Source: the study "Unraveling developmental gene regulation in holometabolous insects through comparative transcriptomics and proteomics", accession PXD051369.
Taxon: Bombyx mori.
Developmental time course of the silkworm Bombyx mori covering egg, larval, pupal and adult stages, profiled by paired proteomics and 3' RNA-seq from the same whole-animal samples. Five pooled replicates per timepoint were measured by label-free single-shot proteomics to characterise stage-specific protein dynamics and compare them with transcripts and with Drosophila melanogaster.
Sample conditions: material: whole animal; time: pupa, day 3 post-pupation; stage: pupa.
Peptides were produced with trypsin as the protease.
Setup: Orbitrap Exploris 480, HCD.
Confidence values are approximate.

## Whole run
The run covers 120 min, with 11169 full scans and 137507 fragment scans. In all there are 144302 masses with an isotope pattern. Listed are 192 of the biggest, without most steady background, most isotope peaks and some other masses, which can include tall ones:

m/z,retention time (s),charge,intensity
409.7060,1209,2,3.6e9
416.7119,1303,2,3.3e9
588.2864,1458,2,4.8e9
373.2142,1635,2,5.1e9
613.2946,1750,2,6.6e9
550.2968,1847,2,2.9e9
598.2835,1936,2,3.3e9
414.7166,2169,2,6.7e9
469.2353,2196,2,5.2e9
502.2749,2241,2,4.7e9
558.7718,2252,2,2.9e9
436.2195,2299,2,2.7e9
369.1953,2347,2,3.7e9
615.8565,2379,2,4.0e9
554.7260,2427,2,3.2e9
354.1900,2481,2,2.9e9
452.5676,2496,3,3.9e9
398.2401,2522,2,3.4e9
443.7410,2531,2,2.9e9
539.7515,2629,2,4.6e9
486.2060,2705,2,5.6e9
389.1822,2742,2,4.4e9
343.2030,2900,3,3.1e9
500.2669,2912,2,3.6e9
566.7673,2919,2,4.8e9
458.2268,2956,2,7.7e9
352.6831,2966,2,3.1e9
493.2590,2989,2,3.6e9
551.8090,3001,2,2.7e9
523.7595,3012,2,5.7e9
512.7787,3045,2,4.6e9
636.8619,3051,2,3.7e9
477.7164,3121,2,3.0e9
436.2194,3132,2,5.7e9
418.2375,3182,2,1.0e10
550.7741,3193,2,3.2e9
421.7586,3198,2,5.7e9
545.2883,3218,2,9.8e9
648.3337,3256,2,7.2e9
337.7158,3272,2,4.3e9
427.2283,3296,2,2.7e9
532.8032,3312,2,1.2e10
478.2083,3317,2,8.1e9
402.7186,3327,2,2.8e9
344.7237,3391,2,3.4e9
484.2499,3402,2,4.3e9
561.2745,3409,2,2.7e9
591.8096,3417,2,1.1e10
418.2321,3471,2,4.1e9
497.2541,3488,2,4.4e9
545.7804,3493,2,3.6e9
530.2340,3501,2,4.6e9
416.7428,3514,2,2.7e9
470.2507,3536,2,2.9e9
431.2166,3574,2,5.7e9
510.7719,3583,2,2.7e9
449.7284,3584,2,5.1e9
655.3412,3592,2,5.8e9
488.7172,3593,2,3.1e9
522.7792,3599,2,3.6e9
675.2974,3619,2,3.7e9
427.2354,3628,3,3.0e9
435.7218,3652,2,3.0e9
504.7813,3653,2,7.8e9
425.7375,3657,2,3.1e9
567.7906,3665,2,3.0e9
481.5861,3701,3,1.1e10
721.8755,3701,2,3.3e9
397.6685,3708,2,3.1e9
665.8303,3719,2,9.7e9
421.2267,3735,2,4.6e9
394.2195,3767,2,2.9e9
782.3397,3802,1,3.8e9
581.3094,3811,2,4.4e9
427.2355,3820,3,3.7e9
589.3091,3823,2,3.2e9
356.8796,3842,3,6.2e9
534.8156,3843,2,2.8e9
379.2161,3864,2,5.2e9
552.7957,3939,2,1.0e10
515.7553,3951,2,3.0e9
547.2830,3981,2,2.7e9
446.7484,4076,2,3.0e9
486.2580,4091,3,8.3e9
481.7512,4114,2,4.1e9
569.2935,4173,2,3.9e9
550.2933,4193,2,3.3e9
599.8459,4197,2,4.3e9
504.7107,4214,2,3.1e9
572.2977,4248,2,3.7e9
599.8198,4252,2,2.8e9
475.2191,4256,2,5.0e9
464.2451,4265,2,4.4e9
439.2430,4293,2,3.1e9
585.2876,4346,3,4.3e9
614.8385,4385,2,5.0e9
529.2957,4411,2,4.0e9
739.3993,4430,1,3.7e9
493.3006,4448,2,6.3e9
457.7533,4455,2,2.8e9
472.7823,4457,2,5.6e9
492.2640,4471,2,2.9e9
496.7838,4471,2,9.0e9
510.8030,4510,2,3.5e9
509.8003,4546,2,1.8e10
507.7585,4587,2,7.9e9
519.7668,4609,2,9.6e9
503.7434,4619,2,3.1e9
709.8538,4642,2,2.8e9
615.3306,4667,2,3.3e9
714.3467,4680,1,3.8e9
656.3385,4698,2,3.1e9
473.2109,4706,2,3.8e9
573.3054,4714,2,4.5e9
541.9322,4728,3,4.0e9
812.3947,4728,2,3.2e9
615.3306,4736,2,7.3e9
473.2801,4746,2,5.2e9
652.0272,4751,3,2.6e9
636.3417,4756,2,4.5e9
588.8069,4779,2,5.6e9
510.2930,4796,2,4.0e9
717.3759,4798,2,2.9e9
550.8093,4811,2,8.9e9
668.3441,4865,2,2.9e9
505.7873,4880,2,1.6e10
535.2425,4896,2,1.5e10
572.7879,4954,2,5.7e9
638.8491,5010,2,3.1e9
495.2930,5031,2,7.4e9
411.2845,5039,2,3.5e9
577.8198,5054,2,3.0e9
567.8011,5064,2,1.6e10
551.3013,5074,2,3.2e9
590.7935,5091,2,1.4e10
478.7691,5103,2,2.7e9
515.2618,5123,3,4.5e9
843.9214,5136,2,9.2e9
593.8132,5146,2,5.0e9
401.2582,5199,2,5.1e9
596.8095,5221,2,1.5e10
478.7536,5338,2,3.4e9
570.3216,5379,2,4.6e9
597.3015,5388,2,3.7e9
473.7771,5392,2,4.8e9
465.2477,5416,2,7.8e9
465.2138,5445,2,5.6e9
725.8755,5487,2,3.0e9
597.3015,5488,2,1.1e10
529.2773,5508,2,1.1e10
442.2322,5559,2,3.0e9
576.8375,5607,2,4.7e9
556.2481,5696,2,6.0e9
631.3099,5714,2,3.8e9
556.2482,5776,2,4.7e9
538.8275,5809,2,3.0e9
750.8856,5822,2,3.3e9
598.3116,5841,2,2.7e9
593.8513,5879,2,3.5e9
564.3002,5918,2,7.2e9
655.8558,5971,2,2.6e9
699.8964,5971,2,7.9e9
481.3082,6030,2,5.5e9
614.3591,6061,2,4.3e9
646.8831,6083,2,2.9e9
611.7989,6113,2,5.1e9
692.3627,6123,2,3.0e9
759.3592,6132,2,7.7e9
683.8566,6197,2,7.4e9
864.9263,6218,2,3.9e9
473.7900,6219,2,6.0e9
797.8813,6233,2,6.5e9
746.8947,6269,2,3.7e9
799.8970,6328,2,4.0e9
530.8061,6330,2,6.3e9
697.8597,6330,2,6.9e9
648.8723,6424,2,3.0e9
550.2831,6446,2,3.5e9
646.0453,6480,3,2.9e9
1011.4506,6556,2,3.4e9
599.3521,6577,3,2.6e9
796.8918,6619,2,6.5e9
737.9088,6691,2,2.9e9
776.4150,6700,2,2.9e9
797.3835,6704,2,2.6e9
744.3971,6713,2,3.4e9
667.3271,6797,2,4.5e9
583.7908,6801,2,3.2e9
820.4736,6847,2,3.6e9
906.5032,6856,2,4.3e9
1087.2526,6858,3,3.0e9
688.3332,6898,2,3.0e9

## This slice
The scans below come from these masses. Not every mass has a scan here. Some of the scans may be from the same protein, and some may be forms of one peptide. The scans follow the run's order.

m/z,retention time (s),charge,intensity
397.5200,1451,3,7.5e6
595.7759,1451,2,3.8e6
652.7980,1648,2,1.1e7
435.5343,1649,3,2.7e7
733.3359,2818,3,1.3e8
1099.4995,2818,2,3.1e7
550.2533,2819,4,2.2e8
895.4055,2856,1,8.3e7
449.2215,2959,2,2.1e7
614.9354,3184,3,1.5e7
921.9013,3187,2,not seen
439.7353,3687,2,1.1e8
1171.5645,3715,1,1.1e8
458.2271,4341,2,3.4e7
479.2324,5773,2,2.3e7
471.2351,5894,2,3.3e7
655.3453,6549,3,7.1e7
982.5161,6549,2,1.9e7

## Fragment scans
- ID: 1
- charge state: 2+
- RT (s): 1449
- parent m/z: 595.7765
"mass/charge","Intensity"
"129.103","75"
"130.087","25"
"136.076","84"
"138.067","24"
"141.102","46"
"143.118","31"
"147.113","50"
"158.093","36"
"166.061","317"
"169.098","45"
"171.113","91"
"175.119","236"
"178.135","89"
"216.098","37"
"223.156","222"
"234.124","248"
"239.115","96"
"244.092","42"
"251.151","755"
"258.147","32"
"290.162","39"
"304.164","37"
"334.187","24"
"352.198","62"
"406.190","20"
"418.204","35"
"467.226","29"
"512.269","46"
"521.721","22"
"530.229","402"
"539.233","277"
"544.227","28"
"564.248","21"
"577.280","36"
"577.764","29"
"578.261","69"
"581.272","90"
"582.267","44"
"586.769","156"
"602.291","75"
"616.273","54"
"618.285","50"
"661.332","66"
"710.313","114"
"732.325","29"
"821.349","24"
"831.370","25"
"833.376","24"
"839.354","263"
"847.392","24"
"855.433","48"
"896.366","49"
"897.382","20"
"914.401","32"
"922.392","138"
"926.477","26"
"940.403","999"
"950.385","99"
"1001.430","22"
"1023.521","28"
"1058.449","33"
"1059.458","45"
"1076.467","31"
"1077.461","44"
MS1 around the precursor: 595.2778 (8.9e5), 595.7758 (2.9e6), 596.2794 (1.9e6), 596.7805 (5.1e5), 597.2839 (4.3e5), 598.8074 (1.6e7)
Likeliest peptide: LHTEENYER [almost certain]
From: Sex-specific storage-protein 2 (SP2, P20613)
Assignments:
imm. Y 136.076
y1-17 158.093
y1 175.119
int(EN-28) 216.098
a2 223.156
int(HT) 239.115
int(EN) 244.092
b2 251.151
y2 304.164
b3-18 334.187
b3 352.198
y3 467.226
y8-18^2 530.229
y8^2 539.233
y4-17 564.248
y4 581.272
parent-18^2 586.769
y5 710.313
y6-18 821.349
y6 839.354
y7-18 922.392
y7 940.403
y8-18 1059.458
y8 1077.461

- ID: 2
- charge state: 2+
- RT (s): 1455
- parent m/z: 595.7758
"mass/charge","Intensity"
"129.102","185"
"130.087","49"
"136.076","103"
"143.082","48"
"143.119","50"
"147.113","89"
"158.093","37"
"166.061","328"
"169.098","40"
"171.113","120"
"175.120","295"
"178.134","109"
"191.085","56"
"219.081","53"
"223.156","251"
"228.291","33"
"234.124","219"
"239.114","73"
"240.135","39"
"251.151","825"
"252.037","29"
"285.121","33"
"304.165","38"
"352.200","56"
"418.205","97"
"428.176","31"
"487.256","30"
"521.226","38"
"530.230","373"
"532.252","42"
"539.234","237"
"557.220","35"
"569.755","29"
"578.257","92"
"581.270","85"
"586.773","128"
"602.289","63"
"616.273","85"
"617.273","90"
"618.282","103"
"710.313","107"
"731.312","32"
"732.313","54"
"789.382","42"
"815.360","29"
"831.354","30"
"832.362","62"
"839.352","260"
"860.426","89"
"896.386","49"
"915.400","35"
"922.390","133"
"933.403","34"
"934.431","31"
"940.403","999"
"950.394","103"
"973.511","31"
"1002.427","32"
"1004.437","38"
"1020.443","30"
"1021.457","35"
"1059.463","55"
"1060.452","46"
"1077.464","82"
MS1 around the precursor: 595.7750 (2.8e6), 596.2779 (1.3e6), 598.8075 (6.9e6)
Same precursor as scan 1 and at about the same time. The peaks in common include scan 1's y1, y2, y4, y5, y6, y7, y8 and y8^2.
Likeliest peptide: LHTEENYER [almost certain]
From: Sex-specific storage-protein 2 (SP2, P20613)
Assignments:
imm. Y 136.076
y1-17 158.093
y1 175.120
a2 223.156
int(HT) 239.114
b2 251.151
y2 304.165
b3 352.200
y8-18^2 530.230
y8^2 539.234
y4 581.270
parent-18^2 586.773
y5 710.313
y6 839.352
y7-18 922.390
y7 940.403
y8-18 1059.463
y8 1077.464

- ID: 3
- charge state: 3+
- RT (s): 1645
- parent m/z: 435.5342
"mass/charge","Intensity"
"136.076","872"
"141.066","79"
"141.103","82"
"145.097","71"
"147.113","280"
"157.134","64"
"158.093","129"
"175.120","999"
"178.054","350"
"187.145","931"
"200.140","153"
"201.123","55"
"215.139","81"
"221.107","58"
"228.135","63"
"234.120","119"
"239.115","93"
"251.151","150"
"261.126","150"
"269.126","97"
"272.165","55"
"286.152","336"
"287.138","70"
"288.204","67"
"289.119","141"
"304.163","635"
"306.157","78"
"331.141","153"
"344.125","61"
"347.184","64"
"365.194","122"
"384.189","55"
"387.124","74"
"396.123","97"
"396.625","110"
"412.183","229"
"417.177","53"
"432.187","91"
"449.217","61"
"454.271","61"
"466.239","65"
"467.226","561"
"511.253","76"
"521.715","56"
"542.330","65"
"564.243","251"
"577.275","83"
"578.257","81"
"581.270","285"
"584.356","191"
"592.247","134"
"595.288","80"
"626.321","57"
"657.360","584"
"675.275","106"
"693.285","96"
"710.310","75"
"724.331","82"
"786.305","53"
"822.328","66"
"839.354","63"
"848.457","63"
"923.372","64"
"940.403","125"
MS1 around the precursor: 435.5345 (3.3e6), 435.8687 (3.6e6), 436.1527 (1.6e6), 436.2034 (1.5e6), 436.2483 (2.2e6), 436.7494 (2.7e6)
Compared with scan 1, the neutral mass is about 114.04 Da heavier. Recurring here: scan 1's y1, y2, y3, y4, y5, y6 and y7. Moved by the same mass: that scan's b2 to 365.194 (b3 here), b3 to 466.239 (b4 here).
Likeliest peptide: NLHTEENYER [almost certain]
From: Sex-specific storage-protein 2 (SP2, P20613)
Assignments:
imm. Y 136.076
y1-17 158.093
y1 175.120
a2 200.140
b2 228.135
y3^2 234.120
int(HT) 239.115
int(LH) 251.151
y2-18 286.152
y2-17 287.138
y2 304.163
b3-18 347.184
b3 365.194
b4-17 449.217
b4 466.239
y3 467.226
y4-17 564.243
b5-18 577.275
b5-17 578.257
y4 581.270
b5 595.288
y5-17 693.285
y5 710.310
b6 724.331
y6-17 822.328
y6 839.354
y7-17 923.372
y7 940.403

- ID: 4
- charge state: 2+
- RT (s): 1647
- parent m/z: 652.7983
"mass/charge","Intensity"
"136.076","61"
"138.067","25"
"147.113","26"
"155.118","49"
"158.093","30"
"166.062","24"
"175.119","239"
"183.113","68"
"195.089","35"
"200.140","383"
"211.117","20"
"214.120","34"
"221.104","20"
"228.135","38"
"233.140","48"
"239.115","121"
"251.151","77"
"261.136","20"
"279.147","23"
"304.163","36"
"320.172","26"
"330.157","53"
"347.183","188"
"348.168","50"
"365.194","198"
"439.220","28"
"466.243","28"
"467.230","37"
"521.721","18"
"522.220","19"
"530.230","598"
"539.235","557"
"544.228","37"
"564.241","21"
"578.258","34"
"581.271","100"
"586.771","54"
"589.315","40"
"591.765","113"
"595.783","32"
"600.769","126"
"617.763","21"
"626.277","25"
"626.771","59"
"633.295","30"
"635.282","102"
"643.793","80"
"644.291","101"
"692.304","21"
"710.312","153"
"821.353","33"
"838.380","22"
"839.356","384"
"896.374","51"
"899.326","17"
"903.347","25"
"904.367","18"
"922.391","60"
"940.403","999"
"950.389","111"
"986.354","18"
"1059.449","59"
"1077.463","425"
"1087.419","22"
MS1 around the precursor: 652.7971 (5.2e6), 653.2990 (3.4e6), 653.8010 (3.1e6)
Same neutral mass as scan 3, in a different charge state and at about the same time. The peaks in common include scan 3's b4, y1, y2, y3, y4, y5, y6 and y7.
Likeliest peptide: NLHTEENYER [almost certain]
From: Sex-specific storage-protein 2 (SP2, P20613)
Assignments:
imm. Y 136.076
y1-17 158.093
y1 175.119
a2 200.140
int(HT-28) 211.117
int(HT-18) 221.104
b2 228.135
int(HT) 239.115
int(LH) 251.151
y2 304.163
b3-18 347.183
b3-17 348.168
b3 365.194
b4 466.243
y3 467.230
y8-18^2 530.230
y8^2 539.235
y4-17 564.241
b5-17 578.258
y4 581.271
y9-18^2 586.771
y9^2 595.783
parent-18^2 643.793
parent-17^2 644.291
y5-18 692.304
y5 710.312
b7-17 821.353
y6 839.356
y7-18 922.391
y7 940.403
y8-18 1059.449
y8 1077.463

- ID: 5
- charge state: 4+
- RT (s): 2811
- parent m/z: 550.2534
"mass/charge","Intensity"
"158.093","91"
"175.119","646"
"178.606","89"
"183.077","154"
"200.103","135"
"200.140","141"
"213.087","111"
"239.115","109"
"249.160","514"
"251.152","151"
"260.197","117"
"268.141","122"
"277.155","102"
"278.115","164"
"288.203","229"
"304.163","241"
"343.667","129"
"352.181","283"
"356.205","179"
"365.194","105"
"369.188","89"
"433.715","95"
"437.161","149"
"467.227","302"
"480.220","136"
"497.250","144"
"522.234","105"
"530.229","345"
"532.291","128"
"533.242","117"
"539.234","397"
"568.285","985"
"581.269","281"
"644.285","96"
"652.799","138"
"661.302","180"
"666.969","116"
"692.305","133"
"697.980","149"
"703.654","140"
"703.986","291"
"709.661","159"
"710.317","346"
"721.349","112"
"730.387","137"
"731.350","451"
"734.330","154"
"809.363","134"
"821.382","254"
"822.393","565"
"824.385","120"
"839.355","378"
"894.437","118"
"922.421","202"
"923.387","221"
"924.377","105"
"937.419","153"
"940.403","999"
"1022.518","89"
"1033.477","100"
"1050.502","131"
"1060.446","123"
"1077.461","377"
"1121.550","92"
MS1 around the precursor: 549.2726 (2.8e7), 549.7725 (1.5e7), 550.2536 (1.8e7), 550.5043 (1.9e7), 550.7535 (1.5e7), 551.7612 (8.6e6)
Relative to scan 4, the neutral mass is about 893.40 Da heavier. The peaks in common include that scan's y2, y3, y4, y5, y6, y7, y8 and y8^2. Moved by the same mass: that scan's b2 to 1121.550 (b9 here).
Likeliest peptide: AQRPDYYNLHTEENYER [almost certain]
From: Sex-specific storage-protein 2 (SP2, P20613)
Assignments:
y1-17 158.093
y1 175.119
b3^2 178.606
b2-17 183.077
b2 200.103
int(PD) 213.087
int(HT) 239.115
int(LH) 251.152
int(YN) 278.115
y2 304.163
b3 356.205
int(NLH) 365.194
int(RPD) 369.188
y3 467.227
int(QRPD) 497.250
y8-18^2 530.229
y8^2 539.234
b5 568.285
y4 581.269
y10-17^2 644.285
y10^2 652.799
y15^3 666.969
y5-18 692.305
y16^3 709.661
y5 710.317
b6 731.350
y11^2 734.330
b13^2 809.363
y6 839.355
y7 940.403
y8-17 1060.446
y8 1077.461
b9 1121.550

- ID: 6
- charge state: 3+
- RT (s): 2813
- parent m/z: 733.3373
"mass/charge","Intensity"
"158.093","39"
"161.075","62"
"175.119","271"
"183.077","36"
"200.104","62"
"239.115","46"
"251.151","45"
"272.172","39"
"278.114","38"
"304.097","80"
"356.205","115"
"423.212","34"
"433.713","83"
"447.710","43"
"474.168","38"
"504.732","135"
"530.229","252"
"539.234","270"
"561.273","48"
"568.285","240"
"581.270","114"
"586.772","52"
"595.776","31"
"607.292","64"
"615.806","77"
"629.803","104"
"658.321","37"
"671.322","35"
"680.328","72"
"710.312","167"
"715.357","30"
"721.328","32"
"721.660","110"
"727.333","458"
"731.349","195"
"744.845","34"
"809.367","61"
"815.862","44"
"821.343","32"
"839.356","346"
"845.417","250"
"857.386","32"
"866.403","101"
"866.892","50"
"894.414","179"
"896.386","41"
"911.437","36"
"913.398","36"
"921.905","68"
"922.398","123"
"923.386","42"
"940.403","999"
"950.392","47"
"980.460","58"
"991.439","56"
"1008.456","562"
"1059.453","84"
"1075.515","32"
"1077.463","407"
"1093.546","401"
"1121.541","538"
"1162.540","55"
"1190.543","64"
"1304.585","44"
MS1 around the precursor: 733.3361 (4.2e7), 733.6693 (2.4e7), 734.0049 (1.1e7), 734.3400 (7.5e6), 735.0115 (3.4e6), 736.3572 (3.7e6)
The same neutral mass as scan 5, in a different charge state and at about the same time. Shared peaks include scan 5's b13^2, y1, y4, y5, y6, y7, y8 and y8^2.
Likeliest peptide: AQRPDYYNLHTEENYER [almost certain]
From: Sex-specific storage-protein 2 (SP2, P20613)
Assignments:
y1-17 158.093
y1 175.119
b2-17 183.077
b2 200.104
int(HT) 239.115
int(LH) 251.151
int(YN) 278.114
b3 356.205
b7^2 447.710
b8^2 504.732
y8-18^2 530.229
y8^2 539.234
b9^2 561.273
b5 568.285
y4 581.270
y9-18^2 586.772
y9^2 595.776
b10^2 629.803
b11-18^2 671.322
b11^2 680.328
y5 710.312
parent-18^3 727.333
b6 731.349
b12^2 744.845
b13^2 809.367
y12^2 815.862
y6-18 821.343
y6 839.356
b14-18^2 857.386
b7 894.414
y14-17^2 913.398
y14^2 921.905
y7-18 922.398
y7 940.403
a8 980.460
b8-17 991.439
b8 1008.456
y8-18 1059.453
y8 1077.463
a9 1093.546
b9 1121.541
y9 1190.543
y10 1304.585

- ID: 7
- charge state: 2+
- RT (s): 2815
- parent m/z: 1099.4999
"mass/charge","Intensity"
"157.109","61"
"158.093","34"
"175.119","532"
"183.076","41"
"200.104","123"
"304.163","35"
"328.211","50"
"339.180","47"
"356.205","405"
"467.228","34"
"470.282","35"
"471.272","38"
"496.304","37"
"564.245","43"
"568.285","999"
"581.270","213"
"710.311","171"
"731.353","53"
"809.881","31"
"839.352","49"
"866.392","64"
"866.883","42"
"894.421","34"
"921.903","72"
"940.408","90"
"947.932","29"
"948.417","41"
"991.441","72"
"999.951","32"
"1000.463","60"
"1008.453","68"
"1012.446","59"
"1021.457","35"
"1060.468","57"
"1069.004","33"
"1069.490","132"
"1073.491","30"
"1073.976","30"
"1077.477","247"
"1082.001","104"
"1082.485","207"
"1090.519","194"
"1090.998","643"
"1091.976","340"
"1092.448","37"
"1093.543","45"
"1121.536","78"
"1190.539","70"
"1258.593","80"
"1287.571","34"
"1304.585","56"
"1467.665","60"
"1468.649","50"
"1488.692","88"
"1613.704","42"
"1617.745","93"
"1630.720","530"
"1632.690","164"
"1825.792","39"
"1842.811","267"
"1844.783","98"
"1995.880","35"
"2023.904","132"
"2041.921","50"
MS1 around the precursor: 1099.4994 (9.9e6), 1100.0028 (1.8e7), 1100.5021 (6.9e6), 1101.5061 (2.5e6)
Same neutral mass as scan 5, at another charge and at about the same time. Recurring here: scan 5's y1, y2, y3, y4, y5, y6, y7 and y8.
Likeliest peptide: AQRPDYYNLHTEENYER [almost certain]
From: Sex-specific storage-protein 2 (SP2, P20613)
Assignments:
y1-18 157.109
y1-17 158.093
y1 175.119
b2-17 183.076
b2 200.104
y2 304.163
a3 328.211
b3-17 339.180
b3 356.205
y3 467.228
y4-17 564.245
b5 568.285
y4 581.270
y5 710.311
b6 731.353
y6 839.352
b14^2 866.392
b7 894.421
y14^2 921.903
y7 940.408
b15^2 947.932
b8-17 991.441
y15^2 999.951
b8 1008.453
b16^2 1012.446
y8 1077.477
parent-17^2 1090.998
a9 1093.543
b9 1121.536
y9 1190.539
b10 1258.593
y10-17 1287.571
y10 1304.585
y11 1467.665
b12 1488.692
y12-17 1613.704
b13 1617.745
y12 1630.720
y14-17 1825.792
y14 1842.811
a16 1995.880
b16 2023.904

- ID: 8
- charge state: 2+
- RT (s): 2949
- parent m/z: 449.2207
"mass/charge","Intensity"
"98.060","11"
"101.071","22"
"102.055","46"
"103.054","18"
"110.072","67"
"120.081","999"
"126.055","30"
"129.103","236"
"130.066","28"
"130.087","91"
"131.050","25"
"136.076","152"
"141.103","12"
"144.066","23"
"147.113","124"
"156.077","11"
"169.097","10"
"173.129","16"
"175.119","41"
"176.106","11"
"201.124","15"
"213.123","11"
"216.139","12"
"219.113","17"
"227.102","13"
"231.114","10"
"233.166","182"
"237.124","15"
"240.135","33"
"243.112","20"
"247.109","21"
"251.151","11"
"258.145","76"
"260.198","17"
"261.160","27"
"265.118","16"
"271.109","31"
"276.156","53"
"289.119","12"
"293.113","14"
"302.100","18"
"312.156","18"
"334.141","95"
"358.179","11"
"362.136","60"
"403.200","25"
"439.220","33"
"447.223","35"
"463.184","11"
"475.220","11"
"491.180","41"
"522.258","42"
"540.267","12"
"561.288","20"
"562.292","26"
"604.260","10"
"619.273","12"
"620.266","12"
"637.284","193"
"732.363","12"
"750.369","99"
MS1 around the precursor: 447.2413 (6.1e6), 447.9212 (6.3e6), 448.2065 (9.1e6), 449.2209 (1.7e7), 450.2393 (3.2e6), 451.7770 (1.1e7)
Likeliest peptide: FLD[Dehydrated]TYEK [about even]; else FLDT[Dehydrated]YEK [less likely]
From: Sex-specific storage-protein 2 (SP2, P20613)
Assignments (best match):
imm. E 102.055
imm. F 120.081
y1-18 129.103
y1-17 130.087
imm. Y 136.076
y1 147.113
a2 233.166
int(TY-28) 237.124
int(TY-18) 247.109
y2-18 258.145
b2 261.160
int(TY) 265.118
y2 276.156
int(YE) 293.113
int(LD[Dehydrated]T) 312.156
b3 358.179
int(D[Dehydrated]TY) 362.136
y3 439.220
int(LD[Dehydrated]TY) 475.220
int(D[Dehydrated]TYE) 491.180
y4-18 522.258
y4 540.267
y5-18 619.273
y5 637.284
y6-18 732.363
y6 750.369

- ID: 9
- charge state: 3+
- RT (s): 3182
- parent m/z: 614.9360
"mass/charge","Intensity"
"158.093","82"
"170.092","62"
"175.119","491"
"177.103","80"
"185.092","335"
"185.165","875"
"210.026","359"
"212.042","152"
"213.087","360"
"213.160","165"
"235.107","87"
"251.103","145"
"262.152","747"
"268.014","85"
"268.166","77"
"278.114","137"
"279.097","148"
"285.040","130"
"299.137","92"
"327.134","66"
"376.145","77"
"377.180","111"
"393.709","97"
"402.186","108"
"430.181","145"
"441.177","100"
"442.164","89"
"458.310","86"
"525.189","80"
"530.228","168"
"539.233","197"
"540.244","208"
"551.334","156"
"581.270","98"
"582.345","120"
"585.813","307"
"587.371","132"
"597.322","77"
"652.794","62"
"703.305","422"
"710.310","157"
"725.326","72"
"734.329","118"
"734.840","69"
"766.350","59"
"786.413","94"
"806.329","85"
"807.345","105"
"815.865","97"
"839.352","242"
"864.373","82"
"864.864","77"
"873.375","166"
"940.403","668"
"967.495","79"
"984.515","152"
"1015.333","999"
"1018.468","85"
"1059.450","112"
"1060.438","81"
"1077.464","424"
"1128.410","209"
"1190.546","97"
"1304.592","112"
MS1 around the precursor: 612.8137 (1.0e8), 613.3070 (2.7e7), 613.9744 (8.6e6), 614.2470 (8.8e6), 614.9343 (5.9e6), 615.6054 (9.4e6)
Against scan 5, this peptide measures about 355.20 Da lighter. The peaks in common include scan 5's y4, y5, y6, y7, y8, y8^2, y10^2 and y11^2. Shifted by that mass: scan 5's b5 to 213.087 (b2 here), b6 to 376.145 (b3 here), b9 to 766.350 (b6 here).
Likeliest peptide: PDYYNLHTEENYER [almost certain]
From: Sex-specific storage-protein 2 (SP2, P20613)
Assignments:
y1-17 158.093
y1 175.119
a2 185.092
b2 213.087
b3 376.145
int(YYN) 441.177
int(DYY) 442.164
y8-18^2 530.228
y8^2 539.233
y4 581.270
y10^2 652.794
y5 710.310
y11-18^2 725.326
y11^2 734.329
b6 766.350
y12-17^2 807.345
y12^2 815.865
y6 839.352
y13-18^2 864.373
y13-17^2 864.864
y13^2 873.375
y7 940.403
y8-18 1059.450
y8-17 1060.438
y8 1077.464
y9 1190.546
y10 1304.592

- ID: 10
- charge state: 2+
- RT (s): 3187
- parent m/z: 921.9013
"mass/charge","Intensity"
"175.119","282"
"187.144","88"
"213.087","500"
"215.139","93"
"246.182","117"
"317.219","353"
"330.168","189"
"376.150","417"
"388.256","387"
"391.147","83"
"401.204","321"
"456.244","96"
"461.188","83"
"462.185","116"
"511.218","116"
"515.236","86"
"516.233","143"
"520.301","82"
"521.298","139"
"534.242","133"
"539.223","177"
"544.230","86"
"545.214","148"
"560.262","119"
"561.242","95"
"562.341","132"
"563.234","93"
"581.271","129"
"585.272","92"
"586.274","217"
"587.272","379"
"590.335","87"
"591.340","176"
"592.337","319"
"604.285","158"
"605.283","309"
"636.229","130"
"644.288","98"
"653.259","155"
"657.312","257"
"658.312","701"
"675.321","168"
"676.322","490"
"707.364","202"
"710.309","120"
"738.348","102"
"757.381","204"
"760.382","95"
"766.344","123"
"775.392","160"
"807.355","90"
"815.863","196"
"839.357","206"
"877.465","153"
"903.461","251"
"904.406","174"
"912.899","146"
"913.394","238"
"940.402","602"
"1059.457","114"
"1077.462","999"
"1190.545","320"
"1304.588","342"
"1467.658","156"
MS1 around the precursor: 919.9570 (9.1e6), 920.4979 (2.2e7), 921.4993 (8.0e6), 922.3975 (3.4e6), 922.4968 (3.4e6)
Same neutral mass as scan 9, in a different charge state and at about the same time. Recurring here: that scan's y4, y5, y6, y7, y8, y9, y10 and y12^2.
Likeliest peptide: PDYYNLHTEENYER [almost certain]
From: Sex-specific storage-protein 2 (SP2, P20613)
Assignments:
y1 175.119
b2 213.087
b3 376.150
y4 581.271
b5-17 636.229
y10-17^2 644.288
b5 653.259
y5 710.309
a6 738.348
b6 766.344
y12-17^2 807.355
y12^2 815.863
y6 839.357
parent-18^2 912.899
parent-17^2 913.394
y7 940.402
y8-18 1059.457
y8 1077.462
y9 1190.545
y10 1304.588
y11 1467.658

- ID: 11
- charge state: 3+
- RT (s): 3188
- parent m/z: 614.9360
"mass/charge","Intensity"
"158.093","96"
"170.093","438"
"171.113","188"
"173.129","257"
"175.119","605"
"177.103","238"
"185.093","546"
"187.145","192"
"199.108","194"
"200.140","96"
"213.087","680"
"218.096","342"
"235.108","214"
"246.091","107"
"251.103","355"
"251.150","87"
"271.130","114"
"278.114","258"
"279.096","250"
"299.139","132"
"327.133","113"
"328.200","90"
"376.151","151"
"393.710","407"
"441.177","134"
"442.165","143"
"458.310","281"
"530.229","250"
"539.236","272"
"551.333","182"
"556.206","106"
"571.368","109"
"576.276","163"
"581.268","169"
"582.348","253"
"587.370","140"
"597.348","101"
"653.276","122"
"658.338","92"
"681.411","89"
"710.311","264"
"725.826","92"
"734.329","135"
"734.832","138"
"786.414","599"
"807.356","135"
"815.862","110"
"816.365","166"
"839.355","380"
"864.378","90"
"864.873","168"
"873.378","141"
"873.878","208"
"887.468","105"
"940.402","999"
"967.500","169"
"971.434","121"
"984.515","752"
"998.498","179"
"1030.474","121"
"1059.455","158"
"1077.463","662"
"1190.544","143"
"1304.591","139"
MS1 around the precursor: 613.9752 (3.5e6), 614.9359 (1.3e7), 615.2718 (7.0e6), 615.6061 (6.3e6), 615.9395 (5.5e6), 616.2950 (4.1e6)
Same precursor as scan 9 and at about the same time. Shared peaks include that scan's y7, y8, y8^2, y9, y10, y11^2, y12^2 and y13^2.
Likeliest peptide: PDYYNLHTEENYER [almost certain]
From: Sex-specific storage-protein 2 (SP2, P20613)
Assignments:
y1-17 158.093
y1 175.119
a2 185.093
b2 213.087
int(DY-28) 251.103
int(LH) 251.150
int(YN) 278.114
int(DY) 279.096
int(YY-28) 299.139
int(YY) 327.133
b3 376.151
int(YYN) 441.177
int(DYY) 442.165
y8-18^2 530.229
y8^2 539.236
int(DYYN) 556.206
y4 581.268
y5 710.311
y11^2 734.329
y11^2+i 734.832
y12-17^2 807.356
y12^2 815.862
y12^2+i 816.365
y6 839.355
y13-18^2 864.378
y13-18^2+i 864.873
y13^2 873.378
y13^2+i 873.878
y7 940.402
y8-18 1059.455
y8 1077.463
y9 1190.544
y10 1304.591

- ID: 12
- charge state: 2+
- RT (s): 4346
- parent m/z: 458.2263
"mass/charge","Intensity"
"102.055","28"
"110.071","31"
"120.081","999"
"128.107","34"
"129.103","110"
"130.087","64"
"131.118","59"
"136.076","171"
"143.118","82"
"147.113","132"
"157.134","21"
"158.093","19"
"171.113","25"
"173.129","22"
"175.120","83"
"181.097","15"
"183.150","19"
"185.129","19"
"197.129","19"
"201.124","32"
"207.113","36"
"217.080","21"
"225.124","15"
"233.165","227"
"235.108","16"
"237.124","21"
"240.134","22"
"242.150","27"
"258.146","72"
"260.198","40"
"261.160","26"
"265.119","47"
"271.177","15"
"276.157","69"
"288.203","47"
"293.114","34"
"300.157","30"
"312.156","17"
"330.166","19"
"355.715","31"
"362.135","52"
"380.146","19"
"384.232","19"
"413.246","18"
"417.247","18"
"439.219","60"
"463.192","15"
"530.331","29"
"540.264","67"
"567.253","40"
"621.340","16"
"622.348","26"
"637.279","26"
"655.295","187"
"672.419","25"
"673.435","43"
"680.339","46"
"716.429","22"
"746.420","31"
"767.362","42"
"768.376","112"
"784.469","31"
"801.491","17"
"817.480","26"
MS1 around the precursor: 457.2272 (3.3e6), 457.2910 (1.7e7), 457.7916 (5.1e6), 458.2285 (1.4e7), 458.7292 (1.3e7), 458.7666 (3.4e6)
Likeliest peptide: FLDTYEK [almost certain]
From: Sex-specific storage-protein 2 (SP2, P20613)
Assignments:
imm. E 102.055
imm. F 120.081
y1-18 129.103
y1-17 130.087
imm. Y 136.076
y1 147.113
a2 233.165
int(TY-28) 237.124
y2-18 258.146
b2 261.160
int(TY) 265.119
y2 276.157
int(YE) 293.114
int(LDT-18) 312.156
int(LDT) 330.166
int(DTY-18) 362.135
int(DTY) 380.146
y3 439.219
y4 540.264
y5-18 637.279
y5 655.295
y6 768.376

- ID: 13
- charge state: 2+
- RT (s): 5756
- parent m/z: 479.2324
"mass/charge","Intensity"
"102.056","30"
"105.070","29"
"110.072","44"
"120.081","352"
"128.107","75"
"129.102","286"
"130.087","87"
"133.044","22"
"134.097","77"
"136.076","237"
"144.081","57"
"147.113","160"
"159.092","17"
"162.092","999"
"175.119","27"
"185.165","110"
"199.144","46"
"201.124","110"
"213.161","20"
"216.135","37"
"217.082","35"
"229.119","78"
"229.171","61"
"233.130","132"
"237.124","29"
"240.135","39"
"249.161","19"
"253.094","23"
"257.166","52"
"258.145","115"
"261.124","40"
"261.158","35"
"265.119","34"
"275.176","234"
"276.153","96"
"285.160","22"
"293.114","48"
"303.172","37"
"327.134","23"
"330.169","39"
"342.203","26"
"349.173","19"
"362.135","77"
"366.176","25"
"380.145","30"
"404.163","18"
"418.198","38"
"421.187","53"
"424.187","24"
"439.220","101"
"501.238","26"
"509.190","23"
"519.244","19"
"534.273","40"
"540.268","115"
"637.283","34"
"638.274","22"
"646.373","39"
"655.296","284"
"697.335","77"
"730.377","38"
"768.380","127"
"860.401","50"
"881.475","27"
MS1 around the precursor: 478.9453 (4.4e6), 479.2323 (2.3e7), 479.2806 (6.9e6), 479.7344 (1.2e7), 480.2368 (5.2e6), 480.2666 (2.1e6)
Against scan 12, this peptide measures about 42.01 Da heavier. Recurring here: scan 12's y1, y2, y3, y4, y5 and y6. Shifted by that mass: that scan's b2 to 303.172.
Likeliest peptide: [Acetyl]-FLDTYEK [highly likely]
From: Sex-specific storage-protein 2 (SP2, P20613)
Assignments:
imm. E 102.056
imm. F 120.081
y1-18 129.102
y1-17 130.087
imm. Y 136.076
y1 147.113
a1 162.092
int(LD-28) 201.124
int(DT) 217.082
int(LD) 229.119
int(TY-28) 237.124
y2-18 258.145
int(TY) 265.119
a2 275.176
y2 276.153
b2-18 285.160
int(YE) 293.114
b2 303.172
int(LDT) 330.169
int(DTY-18) 362.135
int(DTY) 380.145
b3 418.198
y3 439.220
b4-18 501.238
int(DTYE) 509.190
b4 519.244
y4 540.268
y5-18 637.283
y5-17 638.274
y5 655.296
y6 768.380

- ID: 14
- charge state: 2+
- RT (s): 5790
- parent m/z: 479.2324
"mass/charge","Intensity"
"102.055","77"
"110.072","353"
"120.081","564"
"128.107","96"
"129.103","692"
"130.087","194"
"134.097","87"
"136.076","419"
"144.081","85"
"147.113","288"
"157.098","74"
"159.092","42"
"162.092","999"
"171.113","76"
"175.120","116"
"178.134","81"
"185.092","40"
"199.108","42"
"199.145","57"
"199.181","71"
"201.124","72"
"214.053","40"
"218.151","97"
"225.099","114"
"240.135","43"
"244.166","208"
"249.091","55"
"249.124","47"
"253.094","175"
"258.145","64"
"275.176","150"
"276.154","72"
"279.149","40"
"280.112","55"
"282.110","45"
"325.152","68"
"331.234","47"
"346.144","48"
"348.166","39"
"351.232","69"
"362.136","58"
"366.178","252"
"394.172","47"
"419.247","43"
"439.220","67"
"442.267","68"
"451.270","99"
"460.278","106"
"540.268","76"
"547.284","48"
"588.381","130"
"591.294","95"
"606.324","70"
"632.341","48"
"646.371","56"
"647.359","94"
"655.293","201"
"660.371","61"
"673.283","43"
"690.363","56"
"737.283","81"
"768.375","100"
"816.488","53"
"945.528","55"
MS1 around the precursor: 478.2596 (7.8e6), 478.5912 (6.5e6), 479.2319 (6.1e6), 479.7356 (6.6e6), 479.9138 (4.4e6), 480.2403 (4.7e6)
The same precursor as scan 13. Recurring here: scan 13's y1, y2, y3, y4, y5 and y6.
Likeliest peptide: [Acetyl]-FLDTYEK [highly likely]
From: Sex-specific storage-protein 2 (SP2, P20613)
Assignments:
imm. E 102.055
imm. F 120.081
y1-18 129.103
y1-17 130.087
imm. Y 136.076
y1 147.113
a1 162.092
y2-18 258.145
a2 275.176
y2 276.154
y3 439.220
y4 540.268
y5 655.293
y6 768.375

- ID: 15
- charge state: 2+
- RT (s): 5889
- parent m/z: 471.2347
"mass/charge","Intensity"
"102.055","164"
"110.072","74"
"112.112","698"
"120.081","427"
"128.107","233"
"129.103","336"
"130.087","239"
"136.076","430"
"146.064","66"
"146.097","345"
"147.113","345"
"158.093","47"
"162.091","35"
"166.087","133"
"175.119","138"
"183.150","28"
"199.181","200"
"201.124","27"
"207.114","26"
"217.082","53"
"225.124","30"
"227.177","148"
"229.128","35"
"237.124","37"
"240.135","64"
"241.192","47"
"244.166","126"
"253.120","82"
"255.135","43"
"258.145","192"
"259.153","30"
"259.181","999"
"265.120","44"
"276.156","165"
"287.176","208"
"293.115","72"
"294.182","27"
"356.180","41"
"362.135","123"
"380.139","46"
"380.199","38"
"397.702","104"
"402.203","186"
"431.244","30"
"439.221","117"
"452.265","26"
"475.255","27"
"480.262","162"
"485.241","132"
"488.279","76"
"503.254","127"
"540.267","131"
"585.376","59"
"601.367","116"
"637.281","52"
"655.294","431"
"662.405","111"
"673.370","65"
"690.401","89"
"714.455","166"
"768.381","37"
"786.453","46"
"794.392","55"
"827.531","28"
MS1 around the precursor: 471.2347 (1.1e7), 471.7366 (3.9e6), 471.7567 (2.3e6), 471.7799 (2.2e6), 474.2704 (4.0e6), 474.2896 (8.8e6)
Against scan 12, the neutral mass is about 26.02 Da heavier. Recurring here: scan 12's y1, y2, y3, y4, y5 and y6. Shifted by that mass: scan 12's b2 to 287.176.
Likeliest peptide: [Delta:H(2)C(2)]-FLDTYEK [more likely than not]
From: Sex-specific storage-protein 2 (SP2, P20613), if the peptide is right
Assignments:
imm. E 102.055
imm. F 120.081
y1-18 129.103
y1-17 130.087
imm. Y 136.076
a1 146.097
y1 147.113
int(DT) 217.082
int(TY-28) 237.124
y2-18 258.145
a2 259.181
int(TY) 265.120
y2 276.156
b2 287.176
int(YE) 293.115
b3 402.203
y3 439.221
a4 475.255
b4-18 485.241
b4 503.254
y4 540.267
y5-18 637.281
y5 655.294
y6 768.381

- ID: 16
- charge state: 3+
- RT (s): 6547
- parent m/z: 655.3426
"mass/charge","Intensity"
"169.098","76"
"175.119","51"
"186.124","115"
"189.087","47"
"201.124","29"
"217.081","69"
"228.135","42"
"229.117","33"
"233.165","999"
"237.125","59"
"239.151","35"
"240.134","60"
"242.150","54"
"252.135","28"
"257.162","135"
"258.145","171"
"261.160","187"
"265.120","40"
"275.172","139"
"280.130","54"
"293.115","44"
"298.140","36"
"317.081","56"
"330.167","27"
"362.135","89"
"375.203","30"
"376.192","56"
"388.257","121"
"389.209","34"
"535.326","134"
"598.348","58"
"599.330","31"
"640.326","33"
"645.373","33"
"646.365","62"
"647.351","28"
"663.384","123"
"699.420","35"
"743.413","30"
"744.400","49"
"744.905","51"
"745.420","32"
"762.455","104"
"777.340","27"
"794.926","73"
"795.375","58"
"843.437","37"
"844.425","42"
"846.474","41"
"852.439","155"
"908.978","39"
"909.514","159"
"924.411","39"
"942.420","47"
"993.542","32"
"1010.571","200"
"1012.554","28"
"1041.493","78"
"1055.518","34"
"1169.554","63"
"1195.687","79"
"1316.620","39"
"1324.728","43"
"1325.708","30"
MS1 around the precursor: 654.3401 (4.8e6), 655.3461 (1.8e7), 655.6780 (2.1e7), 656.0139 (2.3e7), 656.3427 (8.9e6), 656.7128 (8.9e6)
Relative to scan 12, the neutral mass is about 1048.57 Da heavier. The peaks in common include that scan's b2. Moved by the same mass: scan 12's y1 to 1195.687 (y9 here), y2 to 1324.728 (y10 here).
Likeliest peptide: FLDTYEK[Carbamidomethyl]TFVQFLQK [highly likely]
From: Sex-specific storage-protein 2 (SP2, P20613)
Assignments:
int(DT-28) 189.087
int(LD-28) 201.124
int(DT) 217.081
int(VQ) 228.135
int(LD) 229.117
a2 233.165
int(TY-28) 237.125
int(LQ) 242.150
y2-18 257.162
y2-17 258.145
b2 261.160
int(TY) 265.120
y2 275.172
int(YE) 293.115
int(LDT) 330.167
int(FVQ) 375.203
b3 376.192
y3 388.257
y4 535.326
y9^2 598.348
y5-17 646.365
y5 663.384
y11^2 744.400
y11^2+i 744.905
y6-17 745.420
y6 762.455
y12^2 794.926
y13-18^2 843.437
y13^2 852.439
y14^2 908.978
y7 909.514
y8-17 993.542
y8 1010.571
b8 1055.518
y9 1195.687
y10 1324.728

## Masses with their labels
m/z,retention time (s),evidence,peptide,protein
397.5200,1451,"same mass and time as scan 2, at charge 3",LHTEENYER,SP2
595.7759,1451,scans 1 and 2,LHTEENYER,SP2
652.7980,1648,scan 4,NLHTEENYER,SP2
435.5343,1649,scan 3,NLHTEENYER,SP2
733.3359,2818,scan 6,AQRPDYYNLHTEENYER,SP2
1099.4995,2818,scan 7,AQRPDYYNLHTEENYER,SP2
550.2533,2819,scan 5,AQRPDYYNLHTEENYER,SP2
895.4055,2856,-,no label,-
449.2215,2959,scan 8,FLD[Dehydrated]TYEK (site uncertain),SP2
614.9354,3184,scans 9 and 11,PDYYNLHTEENYER,SP2
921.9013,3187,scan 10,PDYYNLHTEENYER,SP2
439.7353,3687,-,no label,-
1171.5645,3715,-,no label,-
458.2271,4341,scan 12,FLDTYEK,SP2
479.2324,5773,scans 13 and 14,[Acetyl]-FLDTYEK,SP2
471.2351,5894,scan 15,[Delta:H(2)C(2)]-FLDTYEK (uncertain),"SP2, if the peptide is right"
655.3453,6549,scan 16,FLDTYEK[Carbamidomethyl]TFVQFLQK,SP2
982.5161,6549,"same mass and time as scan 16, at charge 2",FLDTYEK[Carbamidomethyl]TFVQFLQK,SP2

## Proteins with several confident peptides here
- Scans 1, 2, 3, 4, 5, 6, 7, 8, 9, 10, 11, 12, 13, 14 and 16: 6 peptides of Sex-specific storage-protein 2 (SP2, P20613). These scans cover residues 313-329 and 332-346 of its 704 residues. Scan 15 may belong here too.